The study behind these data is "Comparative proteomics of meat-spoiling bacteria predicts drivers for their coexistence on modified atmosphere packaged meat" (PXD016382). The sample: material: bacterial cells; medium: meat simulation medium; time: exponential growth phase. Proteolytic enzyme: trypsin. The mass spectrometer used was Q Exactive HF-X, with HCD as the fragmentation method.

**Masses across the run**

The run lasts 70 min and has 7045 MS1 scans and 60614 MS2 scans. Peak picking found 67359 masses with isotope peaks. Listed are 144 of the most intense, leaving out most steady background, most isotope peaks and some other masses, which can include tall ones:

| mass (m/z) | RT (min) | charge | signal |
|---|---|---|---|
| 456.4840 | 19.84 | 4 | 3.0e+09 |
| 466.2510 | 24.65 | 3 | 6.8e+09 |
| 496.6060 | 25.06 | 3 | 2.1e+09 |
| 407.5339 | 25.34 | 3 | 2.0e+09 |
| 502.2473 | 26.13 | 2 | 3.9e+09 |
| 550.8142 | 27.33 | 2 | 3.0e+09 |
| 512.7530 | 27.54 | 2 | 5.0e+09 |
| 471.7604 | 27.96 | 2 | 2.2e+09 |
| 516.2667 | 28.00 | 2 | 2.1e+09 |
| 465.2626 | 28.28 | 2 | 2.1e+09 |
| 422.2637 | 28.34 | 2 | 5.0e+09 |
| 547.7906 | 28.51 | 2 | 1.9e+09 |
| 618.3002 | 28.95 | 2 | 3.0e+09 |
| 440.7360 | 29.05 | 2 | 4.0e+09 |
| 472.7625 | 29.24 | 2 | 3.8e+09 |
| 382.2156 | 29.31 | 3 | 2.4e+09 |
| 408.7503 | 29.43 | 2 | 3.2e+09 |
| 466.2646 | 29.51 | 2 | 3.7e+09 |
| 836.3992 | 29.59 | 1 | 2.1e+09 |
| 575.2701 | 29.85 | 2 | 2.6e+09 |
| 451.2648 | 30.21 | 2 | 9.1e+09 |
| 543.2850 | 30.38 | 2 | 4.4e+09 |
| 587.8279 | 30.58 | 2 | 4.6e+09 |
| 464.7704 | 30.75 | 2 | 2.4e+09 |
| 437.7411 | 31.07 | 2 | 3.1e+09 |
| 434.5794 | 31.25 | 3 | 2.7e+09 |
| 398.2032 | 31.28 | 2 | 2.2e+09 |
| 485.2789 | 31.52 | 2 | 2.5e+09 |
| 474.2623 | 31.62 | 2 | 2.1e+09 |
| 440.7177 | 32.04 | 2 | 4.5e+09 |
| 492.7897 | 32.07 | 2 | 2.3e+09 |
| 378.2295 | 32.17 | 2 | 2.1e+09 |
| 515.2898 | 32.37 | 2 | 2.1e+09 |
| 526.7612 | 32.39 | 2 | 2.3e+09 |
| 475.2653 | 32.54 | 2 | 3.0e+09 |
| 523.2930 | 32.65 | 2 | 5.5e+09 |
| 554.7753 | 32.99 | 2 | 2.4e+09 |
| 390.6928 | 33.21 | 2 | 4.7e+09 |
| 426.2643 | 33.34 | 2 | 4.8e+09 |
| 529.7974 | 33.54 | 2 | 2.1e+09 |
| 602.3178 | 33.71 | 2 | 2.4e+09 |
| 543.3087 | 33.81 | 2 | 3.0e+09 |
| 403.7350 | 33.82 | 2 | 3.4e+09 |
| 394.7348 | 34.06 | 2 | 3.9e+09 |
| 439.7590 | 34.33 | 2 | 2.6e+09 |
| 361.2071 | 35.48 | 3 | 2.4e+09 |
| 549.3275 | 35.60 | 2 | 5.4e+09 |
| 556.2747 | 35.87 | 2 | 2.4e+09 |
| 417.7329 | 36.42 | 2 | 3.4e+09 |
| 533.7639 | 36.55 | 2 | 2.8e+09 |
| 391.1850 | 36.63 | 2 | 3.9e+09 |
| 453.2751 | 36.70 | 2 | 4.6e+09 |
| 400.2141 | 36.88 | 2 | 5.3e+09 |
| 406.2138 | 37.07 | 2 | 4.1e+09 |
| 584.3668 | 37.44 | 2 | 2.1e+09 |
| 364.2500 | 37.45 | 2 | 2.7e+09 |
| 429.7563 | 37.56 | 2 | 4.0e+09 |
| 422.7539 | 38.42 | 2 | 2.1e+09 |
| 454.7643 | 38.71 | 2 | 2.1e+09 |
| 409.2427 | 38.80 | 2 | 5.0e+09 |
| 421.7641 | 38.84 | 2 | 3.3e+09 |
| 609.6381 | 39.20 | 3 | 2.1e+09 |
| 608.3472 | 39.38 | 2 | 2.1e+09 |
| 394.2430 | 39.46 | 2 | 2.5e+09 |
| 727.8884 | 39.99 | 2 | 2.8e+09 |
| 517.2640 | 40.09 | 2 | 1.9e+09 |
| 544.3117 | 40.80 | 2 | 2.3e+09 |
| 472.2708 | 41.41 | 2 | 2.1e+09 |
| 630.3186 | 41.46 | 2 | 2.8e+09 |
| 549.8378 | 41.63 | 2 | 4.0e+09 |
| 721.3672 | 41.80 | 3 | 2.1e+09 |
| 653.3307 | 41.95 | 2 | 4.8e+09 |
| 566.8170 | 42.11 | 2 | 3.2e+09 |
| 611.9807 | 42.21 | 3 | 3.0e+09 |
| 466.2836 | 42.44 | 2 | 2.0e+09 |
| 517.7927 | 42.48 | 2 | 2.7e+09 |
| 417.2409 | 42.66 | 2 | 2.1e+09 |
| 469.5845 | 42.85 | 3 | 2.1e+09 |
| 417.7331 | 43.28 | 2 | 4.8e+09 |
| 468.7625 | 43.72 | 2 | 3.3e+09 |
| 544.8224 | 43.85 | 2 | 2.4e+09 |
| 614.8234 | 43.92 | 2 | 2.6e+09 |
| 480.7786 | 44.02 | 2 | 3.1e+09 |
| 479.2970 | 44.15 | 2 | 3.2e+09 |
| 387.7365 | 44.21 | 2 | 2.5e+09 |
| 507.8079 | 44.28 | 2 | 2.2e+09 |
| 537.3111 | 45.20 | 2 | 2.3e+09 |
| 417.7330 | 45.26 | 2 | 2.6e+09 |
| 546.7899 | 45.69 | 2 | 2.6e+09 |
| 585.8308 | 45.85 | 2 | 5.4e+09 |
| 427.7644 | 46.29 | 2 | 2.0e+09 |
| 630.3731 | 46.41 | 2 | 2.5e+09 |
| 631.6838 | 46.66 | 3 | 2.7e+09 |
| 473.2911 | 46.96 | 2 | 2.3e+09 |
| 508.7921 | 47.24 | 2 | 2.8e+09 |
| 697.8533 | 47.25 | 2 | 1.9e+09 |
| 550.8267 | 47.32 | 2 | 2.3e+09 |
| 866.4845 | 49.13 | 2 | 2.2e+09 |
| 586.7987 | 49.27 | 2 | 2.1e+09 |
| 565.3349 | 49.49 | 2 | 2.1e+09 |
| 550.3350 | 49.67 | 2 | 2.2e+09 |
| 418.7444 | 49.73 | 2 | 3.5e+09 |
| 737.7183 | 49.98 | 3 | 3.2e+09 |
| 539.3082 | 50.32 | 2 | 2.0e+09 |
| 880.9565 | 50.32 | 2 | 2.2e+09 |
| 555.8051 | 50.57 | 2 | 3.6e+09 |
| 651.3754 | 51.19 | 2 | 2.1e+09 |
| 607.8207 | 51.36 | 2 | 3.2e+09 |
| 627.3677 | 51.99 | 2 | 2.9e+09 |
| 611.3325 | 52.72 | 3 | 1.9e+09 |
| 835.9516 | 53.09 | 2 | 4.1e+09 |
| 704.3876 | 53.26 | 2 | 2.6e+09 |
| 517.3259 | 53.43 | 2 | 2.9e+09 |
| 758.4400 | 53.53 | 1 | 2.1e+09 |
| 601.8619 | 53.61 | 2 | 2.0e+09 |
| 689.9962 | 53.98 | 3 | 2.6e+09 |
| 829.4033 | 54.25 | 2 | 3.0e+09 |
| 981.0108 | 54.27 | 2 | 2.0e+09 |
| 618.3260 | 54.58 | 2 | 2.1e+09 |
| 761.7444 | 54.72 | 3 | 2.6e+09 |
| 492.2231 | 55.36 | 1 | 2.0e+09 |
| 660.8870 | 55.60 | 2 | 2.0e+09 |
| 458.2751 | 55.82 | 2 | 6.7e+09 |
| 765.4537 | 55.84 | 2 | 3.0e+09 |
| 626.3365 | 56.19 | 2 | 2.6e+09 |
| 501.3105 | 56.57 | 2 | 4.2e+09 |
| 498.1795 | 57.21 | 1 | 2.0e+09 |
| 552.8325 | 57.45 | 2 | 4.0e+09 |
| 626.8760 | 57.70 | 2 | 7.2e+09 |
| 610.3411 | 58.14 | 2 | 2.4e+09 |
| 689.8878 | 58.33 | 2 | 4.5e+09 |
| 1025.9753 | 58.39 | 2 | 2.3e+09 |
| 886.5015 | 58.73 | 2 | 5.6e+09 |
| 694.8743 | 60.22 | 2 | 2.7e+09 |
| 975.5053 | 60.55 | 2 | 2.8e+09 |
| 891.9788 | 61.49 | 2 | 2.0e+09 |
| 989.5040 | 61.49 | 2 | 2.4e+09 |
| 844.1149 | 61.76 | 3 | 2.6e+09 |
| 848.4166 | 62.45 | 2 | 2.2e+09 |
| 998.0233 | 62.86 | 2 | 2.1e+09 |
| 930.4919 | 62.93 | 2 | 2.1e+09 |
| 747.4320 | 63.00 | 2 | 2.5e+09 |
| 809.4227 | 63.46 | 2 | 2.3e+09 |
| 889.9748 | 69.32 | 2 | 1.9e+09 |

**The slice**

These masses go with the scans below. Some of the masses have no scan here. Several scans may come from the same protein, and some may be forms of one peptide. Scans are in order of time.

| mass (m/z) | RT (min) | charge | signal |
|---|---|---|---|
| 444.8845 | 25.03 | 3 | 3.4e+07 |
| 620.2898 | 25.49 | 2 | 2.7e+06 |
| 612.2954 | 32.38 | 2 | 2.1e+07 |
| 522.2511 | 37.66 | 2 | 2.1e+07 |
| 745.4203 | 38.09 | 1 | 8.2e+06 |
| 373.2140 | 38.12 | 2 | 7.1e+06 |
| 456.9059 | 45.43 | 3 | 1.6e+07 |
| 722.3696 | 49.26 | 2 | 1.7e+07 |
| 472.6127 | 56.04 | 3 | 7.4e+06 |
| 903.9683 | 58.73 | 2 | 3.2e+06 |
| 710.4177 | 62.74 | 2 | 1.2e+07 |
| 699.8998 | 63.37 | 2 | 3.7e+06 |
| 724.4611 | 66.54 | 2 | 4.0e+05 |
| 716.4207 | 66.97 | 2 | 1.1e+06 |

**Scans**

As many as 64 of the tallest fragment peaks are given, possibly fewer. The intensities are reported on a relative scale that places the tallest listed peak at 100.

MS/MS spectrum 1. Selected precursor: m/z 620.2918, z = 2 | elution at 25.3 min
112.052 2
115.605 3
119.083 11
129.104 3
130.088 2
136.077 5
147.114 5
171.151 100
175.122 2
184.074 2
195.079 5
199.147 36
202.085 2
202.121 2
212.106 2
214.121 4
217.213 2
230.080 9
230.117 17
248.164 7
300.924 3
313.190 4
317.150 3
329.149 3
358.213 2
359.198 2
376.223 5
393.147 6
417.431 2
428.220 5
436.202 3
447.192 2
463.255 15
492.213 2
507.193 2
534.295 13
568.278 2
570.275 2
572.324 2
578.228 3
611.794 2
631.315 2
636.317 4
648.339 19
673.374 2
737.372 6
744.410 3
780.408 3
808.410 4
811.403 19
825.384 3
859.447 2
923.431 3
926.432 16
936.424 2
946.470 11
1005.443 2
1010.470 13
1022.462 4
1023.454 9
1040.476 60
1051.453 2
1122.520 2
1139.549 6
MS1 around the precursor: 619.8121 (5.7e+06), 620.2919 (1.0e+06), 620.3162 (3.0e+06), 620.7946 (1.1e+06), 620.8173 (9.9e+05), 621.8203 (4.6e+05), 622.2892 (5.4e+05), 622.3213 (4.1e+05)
Candidates, best first:
1. TQSDATSLNM[Oxidation]R (0.90)
Source protein: Transcriptional regulator (KIJ12_00380, A0A9Q3XSG5)
Explained peaks: {"230.117": "b2", "1010.470": "y9", "946.470": "y9-CH4SO", "737.372": "y6", "808.410": "y7", "636.317": "y5", "923.431": "y8", "317.150": "b3", "436.202": "y3", "744.410": "y7-CH4SO", "572.324": "y5-CH4SO", "202.121": "a2", "673.374": "y6-CH4SO", "212.106": "b2-H2O", "175.122": "y1"}
Probably co-isolated: VVNDYNASQTK/2 at m/z 619.81, with y1 147.114, b2 199.147, y2 248.164, b3 313.190, y3 376.223, b4 428.220, y4 463.255, y5 534.295, y6 648.339, y7 811.403, y8 926.432, y9 1040.476, y10 1139.549

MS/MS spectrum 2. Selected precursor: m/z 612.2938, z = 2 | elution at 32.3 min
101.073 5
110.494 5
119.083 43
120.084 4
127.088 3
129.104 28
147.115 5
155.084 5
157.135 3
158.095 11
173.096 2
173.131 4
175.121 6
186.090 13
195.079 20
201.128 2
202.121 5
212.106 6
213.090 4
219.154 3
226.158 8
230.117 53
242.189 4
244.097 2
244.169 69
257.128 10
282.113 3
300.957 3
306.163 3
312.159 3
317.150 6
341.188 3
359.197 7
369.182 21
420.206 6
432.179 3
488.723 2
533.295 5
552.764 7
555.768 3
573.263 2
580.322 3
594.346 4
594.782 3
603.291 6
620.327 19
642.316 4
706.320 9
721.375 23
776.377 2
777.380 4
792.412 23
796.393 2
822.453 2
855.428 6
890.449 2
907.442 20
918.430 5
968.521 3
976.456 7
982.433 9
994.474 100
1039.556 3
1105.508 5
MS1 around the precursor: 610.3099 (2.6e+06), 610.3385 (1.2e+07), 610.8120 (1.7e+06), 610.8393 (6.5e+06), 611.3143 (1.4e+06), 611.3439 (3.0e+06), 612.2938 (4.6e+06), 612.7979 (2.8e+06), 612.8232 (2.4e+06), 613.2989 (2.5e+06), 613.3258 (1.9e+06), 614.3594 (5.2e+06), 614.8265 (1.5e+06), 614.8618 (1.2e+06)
Relative to scan 1, the neutral mass is about 16.00 Da lighter. Recurring here: that scan's b2, b3 and y1. Moved by the same mass: scan 1's y3 to 420.206, y5 to 620.327, y6 to 721.375, y7 to 792.412, y8 to 907.442.
Candidates, best first:
1. TQSDATSLNMR (0.99)
Source protein: Transcriptional regulator (KIJ12_00380, A0A9Q3XSG5)
Explained peaks: {"994.474": "y9", "230.117": "b2", "792.412": "y7", "721.375": "y6", "907.442": "y8", "620.327": "y5", "158.095": "y1-NH3", "976.456": "y9-H2O", "552.764": "y10-H2O^2+", "420.206": "y3", "212.106": "b2-H2O", "317.150": "b3", "603.291": "precursor-H2O^2+", "175.121": "y1", "101.073": "imm(Q)", "202.121": "a2", "533.295": "y4", "918.430": "b9", "1105.508": "y10-NH3", "155.084": "internal AT-H2O", "173.131": "internal SL-CO", "213.090": "b2-NH3", "306.163": "y2", "432.179": "b4", "173.096": "internal AT", "201.128": "internal SL"}

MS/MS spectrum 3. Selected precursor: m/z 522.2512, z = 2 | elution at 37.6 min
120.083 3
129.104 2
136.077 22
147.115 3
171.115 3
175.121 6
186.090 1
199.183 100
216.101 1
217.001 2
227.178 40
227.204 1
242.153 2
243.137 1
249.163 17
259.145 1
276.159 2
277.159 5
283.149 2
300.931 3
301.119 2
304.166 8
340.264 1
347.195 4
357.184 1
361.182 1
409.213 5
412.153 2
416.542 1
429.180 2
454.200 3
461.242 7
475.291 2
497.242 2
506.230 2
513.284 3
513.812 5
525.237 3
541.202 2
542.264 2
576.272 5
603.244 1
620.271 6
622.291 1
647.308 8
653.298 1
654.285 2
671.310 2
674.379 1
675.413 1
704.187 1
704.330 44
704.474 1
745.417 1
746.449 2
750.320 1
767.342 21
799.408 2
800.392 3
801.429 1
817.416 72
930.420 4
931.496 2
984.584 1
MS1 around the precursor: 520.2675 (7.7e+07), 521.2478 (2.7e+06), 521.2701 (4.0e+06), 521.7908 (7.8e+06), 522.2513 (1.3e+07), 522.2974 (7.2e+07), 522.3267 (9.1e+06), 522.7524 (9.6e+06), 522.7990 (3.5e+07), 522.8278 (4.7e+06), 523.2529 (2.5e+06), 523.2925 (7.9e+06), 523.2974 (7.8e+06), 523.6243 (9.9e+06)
Candidates, best first:
1. LYFNSDER (0.99)
Source protein: Transcriptional regulator (KIJ12_00380, A0A9Q3XSG5)
Explained peaks: {"136.077": "imm(Y)", "767.342": "y6", "249.163": "a2", "304.166": "y2", "175.121": "y1", "620.271": "y5", "277.159": "b2", "120.083": "imm(F)", "506.230": "y4", "750.320": "y6-NH3", "603.244": "y5-NH3", "259.145": "b2-H2O"}

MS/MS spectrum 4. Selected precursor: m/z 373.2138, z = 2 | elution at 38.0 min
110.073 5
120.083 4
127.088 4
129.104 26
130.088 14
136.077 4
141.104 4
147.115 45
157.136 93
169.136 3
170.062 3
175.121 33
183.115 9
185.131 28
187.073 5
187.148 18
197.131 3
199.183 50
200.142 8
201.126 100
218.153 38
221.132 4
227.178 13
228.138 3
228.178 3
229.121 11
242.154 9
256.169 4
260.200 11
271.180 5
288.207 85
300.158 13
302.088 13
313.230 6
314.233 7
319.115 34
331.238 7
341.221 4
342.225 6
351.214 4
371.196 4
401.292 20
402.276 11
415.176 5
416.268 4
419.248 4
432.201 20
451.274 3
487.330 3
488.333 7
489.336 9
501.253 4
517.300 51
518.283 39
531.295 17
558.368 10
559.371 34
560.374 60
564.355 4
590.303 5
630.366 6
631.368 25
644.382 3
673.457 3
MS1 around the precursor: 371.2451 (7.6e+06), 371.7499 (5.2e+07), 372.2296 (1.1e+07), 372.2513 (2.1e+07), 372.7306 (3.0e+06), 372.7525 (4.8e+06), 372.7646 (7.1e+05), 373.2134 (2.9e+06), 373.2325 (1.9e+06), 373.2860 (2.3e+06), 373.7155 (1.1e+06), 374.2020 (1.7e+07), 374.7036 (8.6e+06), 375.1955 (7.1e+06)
Candidates, best first:
1. DLDALAK (0.98)
Source protein: Transcriptional regulator (KIJ12_00380, A0A9Q3XSG5)
Explained peaks: {"201.126": "a2", "517.300": "y5", "147.115": "y1", "218.153": "y2", "129.104": "y1-H2O", "130.088": "y1-NH3", "300.158": "internal LDA", "402.276": "y4", "229.121": "b2", "200.142": "y2-H2O", "331.238": "y3", "313.230": "y3-H2O", "256.169": "internal ALA", "371.196": "internal DALA"}

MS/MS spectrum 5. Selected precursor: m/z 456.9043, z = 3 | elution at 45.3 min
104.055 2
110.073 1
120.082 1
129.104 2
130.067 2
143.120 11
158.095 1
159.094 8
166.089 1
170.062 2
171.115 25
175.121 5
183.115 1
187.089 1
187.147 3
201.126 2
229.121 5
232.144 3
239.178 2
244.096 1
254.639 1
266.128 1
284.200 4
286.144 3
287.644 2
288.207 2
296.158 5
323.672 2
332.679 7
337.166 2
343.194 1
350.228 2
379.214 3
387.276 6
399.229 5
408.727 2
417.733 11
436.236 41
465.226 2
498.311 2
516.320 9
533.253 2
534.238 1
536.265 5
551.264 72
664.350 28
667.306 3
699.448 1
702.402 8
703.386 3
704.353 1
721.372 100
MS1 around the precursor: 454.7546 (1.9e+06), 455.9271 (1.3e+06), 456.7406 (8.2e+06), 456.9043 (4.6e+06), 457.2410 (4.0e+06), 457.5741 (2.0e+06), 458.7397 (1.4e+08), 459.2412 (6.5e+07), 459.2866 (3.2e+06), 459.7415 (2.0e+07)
Candidates, best first:
1. AQHQAMWEVLR (0.90)
Source protein: Transcriptional regulator (KIJ12_00380, A0A9Q3XSG5)
Explained peaks: {"516.320": "y4", "159.094": "imm(W)", "702.402": "y5", "387.276": "y3", "175.121": "y1", "536.265": "b5", "667.306": "b6", "104.055": "imm(M)", "288.207": "y2", "337.166": "b3", "498.311": "y4-H2O", "465.226": "b4", "110.073": "imm(H)", "343.194": "y5-NH3^2+", "158.095": "y1-NH3"}

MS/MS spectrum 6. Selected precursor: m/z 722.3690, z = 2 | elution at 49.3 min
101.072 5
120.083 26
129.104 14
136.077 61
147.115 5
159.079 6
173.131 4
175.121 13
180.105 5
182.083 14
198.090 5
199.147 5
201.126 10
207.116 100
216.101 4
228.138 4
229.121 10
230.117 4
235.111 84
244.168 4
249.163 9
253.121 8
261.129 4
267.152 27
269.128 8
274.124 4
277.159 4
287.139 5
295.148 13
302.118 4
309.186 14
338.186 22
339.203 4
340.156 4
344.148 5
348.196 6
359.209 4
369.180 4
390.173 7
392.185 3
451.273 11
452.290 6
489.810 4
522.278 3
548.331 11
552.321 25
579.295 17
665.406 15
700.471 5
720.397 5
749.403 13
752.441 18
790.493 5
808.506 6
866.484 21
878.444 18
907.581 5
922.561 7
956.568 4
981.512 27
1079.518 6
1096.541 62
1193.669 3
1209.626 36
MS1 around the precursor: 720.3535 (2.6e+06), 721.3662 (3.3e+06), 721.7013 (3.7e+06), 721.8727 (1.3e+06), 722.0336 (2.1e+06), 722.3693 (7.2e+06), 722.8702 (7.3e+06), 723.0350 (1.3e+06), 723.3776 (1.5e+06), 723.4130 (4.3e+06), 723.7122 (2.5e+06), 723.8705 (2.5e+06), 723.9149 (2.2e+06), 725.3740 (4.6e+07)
Candidates, best first:
1. AYLDDNSLTIYR (0.99)
Source protein: Transcriptional regulator (KIJ12_00380, A0A9Q3XSG5)
Explained peaks: {"207.116": "a2", "235.111": "b2", "1096.541": "y9", "136.077": "imm(Y)", "1209.626": "y10", "981.512": "y8", "552.321": "y4", "338.186": "y2", "866.484": "y7", "752.441": "y6", "665.406": "y5", "175.121": "y1", "451.273": "y3", "229.121": "internal LD", "201.126": "internal SL", "249.163": "internal YL-CO", "348.196": "b3", "1079.518": "y9-NH3", "344.148": "internal LDD", "173.131": "internal SL-CO", "277.159": "internal YL", "392.185": "internal YLD"}

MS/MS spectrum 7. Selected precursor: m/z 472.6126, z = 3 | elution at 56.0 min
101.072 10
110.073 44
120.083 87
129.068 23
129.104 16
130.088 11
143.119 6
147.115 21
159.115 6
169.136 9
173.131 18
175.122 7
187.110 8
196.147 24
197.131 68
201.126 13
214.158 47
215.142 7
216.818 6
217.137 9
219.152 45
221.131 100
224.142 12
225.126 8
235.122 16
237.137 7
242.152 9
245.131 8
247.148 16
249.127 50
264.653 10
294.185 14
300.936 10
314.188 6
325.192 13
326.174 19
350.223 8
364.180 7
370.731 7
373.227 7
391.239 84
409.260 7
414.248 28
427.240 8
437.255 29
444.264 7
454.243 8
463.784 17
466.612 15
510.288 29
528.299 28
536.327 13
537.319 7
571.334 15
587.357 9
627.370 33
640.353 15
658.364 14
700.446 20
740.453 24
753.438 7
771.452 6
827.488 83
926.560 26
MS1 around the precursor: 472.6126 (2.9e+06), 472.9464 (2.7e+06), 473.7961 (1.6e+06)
Candidates, best first:
1. QITFVSLVHPFK (0.99)
Source protein: Uncharacterized protein (C122C_1811, A0A9Q3XTV7)
Explained peaks: {"221.131": "internal TF-CO", "120.083": "imm(F)", "391.239": "y3", "827.488": "y7", "197.131": "internal IT-H2O", "249.127": "internal TF", "214.158": "a2", "219.152": "internal FV-CO", "110.073": "imm(H)", "627.370": "y5", "437.255": "internal SLVH", "510.288": "y4-H2O", "528.299": "y4", "414.248": "y7^2+", "926.560": "y8", "740.453": "y6", "147.115": "y1", "326.174": "b3-NH3", "173.131": "internal SL-CO", "463.784": "y8^2+", "235.122": "internal HP", "247.148": "internal FV", "129.104": "y1-H2O", "466.612": "precursor-H2O^3+", "571.334": "b5-H2O", "294.185": "y2", "658.364": "b6-H2O", "201.126": "internal SL", "325.192": "b3-H2O", "224.142": "b2-H2O", "130.088": "y1-NH3", "101.072": "a1", "264.653": "y4^2+", "217.137": "internal PF-CO", "242.152": "b2", "187.110": "internal VS", "245.131": "internal PF", "350.223": "internal LVH", "225.126": "b2-NH3", "215.142": "internal IT", "370.731": "y6^2+", "537.319": "y9^2+", "373.227": "y3-H2O", "237.137": "internal VH", "159.115": "internal VS-CO", "771.452": "b7-H2O", "314.188": "y5^2+"}

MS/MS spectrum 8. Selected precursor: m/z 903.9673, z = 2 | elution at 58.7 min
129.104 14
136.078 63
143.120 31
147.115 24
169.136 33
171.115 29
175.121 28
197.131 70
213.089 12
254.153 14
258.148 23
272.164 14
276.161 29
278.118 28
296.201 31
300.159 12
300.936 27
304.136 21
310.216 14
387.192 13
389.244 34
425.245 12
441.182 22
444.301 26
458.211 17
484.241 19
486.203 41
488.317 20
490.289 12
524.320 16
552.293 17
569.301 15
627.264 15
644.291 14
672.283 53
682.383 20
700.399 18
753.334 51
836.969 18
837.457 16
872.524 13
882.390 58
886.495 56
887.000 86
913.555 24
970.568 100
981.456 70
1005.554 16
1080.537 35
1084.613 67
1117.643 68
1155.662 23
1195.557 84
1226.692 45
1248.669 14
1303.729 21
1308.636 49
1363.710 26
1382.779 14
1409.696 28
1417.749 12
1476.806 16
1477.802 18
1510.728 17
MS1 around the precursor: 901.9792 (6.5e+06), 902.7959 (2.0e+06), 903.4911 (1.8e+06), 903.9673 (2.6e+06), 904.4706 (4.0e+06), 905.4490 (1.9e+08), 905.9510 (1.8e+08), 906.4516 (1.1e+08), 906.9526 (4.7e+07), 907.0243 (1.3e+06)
Candidates, best first:
1. EPYNWFGPQSLVIEK (0.99)
Source protein: Uncharacterized protein (C122C_1811, A0A9Q3XTV7)
Explained peaks: {"970.568": "y9", "1117.643": "y10", "136.078": "imm(Y)", "672.283": "b5-H2O", "486.203": "b4-H2O", "389.244": "y3", "276.161": "y2", "147.115": "y1", "913.555": "y8", "258.148": "y2-H2O", "1303.729": "y11", "488.317": "y4", "129.104": "y1-H2O", "1417.749": "y12"}
Probably co-isolated: YLM[Oxidation]GVAAPDSLIDGVIR/2 at m/z 903.49, with y1 175.121, y4 444.301, y10 1084.613, y12 1226.692, y14 1382.779

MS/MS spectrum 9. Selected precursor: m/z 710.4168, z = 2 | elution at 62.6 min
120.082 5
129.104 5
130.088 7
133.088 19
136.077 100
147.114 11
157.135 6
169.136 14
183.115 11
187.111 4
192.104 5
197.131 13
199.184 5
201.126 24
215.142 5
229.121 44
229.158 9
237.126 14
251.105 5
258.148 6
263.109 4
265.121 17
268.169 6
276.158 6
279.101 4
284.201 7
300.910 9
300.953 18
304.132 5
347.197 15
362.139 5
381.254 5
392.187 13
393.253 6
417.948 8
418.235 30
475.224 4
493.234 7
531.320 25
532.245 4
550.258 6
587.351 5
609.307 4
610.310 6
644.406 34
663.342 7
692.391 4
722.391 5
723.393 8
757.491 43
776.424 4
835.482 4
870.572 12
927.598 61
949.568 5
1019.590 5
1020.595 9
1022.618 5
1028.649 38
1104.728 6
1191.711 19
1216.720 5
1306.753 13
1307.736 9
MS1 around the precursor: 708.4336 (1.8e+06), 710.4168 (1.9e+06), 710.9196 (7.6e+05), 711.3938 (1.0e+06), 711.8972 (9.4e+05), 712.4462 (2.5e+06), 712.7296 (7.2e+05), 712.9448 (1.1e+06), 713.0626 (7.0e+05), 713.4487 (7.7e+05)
Candidates, best first:
1. LDYTGLLLLAAEK (0.99)
Source protein: Uncharacterized protein (C122C_1811, A0A9Q3XTV7)
Explained peaks: {"136.077": "imm(Y)", "927.598": "y9", "229.121": "b2", "757.491": "y7", "1028.649": "y10", "644.406": "y6", "418.235": "y4", "531.320": "y5", "201.126": "a2", "1191.711": "y11", "265.121": "internal YT", "347.197": "y3", "237.126": "internal YT-CO", "392.187": "b3", "1306.753": "y12", "870.572": "y8", "147.114": "y1", "284.201": "internal GLL", "130.088": "y1-NH3", "663.342": "b6", "493.234": "b4", "258.148": "y2-H2O", "550.258": "b5", "276.158": "y2", "251.105": "internal DY-CO", "129.104": "y1-H2O", "587.351": "y11-H2O^2+", "532.245": "b5-H2O", "279.101": "internal DY", "475.224": "b4-H2O", "776.424": "b7"}

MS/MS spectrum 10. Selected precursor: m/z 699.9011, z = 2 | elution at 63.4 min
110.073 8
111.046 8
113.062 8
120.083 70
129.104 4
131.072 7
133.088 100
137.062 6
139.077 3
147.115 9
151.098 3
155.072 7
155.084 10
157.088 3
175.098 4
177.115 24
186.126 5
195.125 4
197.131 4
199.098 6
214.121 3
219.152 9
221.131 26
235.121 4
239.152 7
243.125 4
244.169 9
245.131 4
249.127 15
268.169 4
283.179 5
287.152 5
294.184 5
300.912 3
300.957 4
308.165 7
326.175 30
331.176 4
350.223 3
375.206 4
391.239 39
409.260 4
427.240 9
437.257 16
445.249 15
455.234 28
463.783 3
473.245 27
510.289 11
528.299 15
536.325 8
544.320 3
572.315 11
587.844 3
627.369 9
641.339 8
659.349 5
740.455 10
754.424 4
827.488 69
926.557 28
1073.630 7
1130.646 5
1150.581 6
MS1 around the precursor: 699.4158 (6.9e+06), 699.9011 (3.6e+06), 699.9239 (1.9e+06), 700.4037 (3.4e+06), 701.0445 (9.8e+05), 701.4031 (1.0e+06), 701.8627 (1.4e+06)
Relative to scan 7, this peptide measures about 17.03 Da lighter. The peaks in common include scan 7's y2, y3, y4, y5, y6, y7, y8 and y8^2+.
Candidates, best first:
1. [Gln->pyro-Glu]-QITFVSLVHPFK (0.99)
Source protein: Uncharacterized protein (C122C_1811, A0A9Q3XTV7)
Explained peaks: {"120.083": "imm(F)", "827.488": "y7", "391.239": "y3", "326.175": "b3", "455.234": "b4-H2O", "926.557": "y8", "473.245": "b4", "221.131": "internal TF-CO", "437.257": "internal SLVH", "445.249": "a4", "528.299": "y4", "249.127": "internal TF", "510.289": "y4-H2O", "572.315": "b5", "740.455": "y6", "627.369": "y5", "147.115": "y1", "110.073": "imm(H)", "641.339": "b6-H2O", "308.165": "b3-H2O", "1073.630": "y9", "294.184": "y2", "659.349": "b6", "197.131": "a2", "235.121": "internal HP", "245.131": "internal PF", "754.424": "b7-H2O", "129.104": "y1-H2O", "544.320": "a5", "350.223": "internal LVH", "587.844": "y10^2+", "463.783": "y8^2+"}

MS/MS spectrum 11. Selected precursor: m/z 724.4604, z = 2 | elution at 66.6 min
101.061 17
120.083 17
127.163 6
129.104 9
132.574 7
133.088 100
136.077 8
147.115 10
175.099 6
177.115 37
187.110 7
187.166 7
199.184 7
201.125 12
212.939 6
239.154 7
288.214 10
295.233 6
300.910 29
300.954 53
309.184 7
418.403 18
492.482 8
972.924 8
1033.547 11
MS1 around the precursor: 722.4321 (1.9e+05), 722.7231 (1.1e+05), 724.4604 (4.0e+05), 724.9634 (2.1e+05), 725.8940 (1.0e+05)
Candidates, best first: unidentified

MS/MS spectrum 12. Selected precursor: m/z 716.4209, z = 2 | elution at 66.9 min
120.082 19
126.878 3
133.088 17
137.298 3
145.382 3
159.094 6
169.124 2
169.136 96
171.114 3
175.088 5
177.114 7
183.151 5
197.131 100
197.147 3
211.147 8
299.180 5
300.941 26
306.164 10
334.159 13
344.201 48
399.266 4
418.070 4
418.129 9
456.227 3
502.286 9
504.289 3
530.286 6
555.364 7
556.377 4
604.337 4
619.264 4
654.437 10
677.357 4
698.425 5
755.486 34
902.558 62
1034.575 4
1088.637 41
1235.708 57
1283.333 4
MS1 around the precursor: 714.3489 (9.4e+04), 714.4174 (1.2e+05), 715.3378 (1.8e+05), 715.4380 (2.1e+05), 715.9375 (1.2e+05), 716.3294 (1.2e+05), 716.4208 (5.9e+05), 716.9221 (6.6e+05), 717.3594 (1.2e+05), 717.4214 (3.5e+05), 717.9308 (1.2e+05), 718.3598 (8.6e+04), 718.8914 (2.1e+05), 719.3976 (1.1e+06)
Candidates, best first: unidentified

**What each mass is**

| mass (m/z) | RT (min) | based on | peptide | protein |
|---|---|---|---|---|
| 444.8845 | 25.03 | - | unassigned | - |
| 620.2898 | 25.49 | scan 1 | TQSDATSLNM[Oxidation]R | Transcriptional regulator (A0A9Q3XSG5) |
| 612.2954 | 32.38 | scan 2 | TQSDATSLNMR | Transcriptional regulator (A0A9Q3XSG5) |
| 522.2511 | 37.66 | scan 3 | LYFNSDER | Transcriptional regulator (A0A9Q3XSG5) |
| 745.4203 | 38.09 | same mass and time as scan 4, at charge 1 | DLDALAK | Transcriptional regulator (A0A9Q3XSG5) |
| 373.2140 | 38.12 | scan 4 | DLDALAK | Transcriptional regulator (A0A9Q3XSG5) |
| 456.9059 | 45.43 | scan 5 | AQHQAMWEVLR | Transcriptional regulator (A0A9Q3XSG5) |
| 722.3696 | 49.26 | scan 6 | AYLDDNSLTIYR | Transcriptional regulator (A0A9Q3XSG5) |
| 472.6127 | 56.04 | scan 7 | QITFVSLVHPFK | Uncharacterized protein (A0A9Q3XTV7) |
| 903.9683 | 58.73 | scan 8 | EPYNWFGPQSLVIEK | Uncharacterized protein (A0A9Q3XTV7) |
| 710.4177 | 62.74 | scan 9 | LDYTGLLLLAAEK | Uncharacterized protein (A0A9Q3XTV7) |
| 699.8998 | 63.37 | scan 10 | [Gln->pyro-Glu]-QITFVSLVHPFK | Uncharacterized protein (A0A9Q3XTV7) |
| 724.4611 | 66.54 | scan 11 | unassigned | - |
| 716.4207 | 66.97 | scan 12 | unassigned | - |

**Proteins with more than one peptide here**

- Scans 1, 2, 3, 4, 5 and 6: 5 peptides of Transcriptional regulator (KIJ12_00380, A0A9Q3XSG5). These scans cover residues 7-18, 37-65 and 70-77 of its 77 residues.
- Scans 7, 8, 9 and 10: 3 peptides of Uncharacterized protein (C122C_1811, A0A9Q3XTV7). These scans cover residues 24-36, 57-68 and 86-100 of its 164 residues.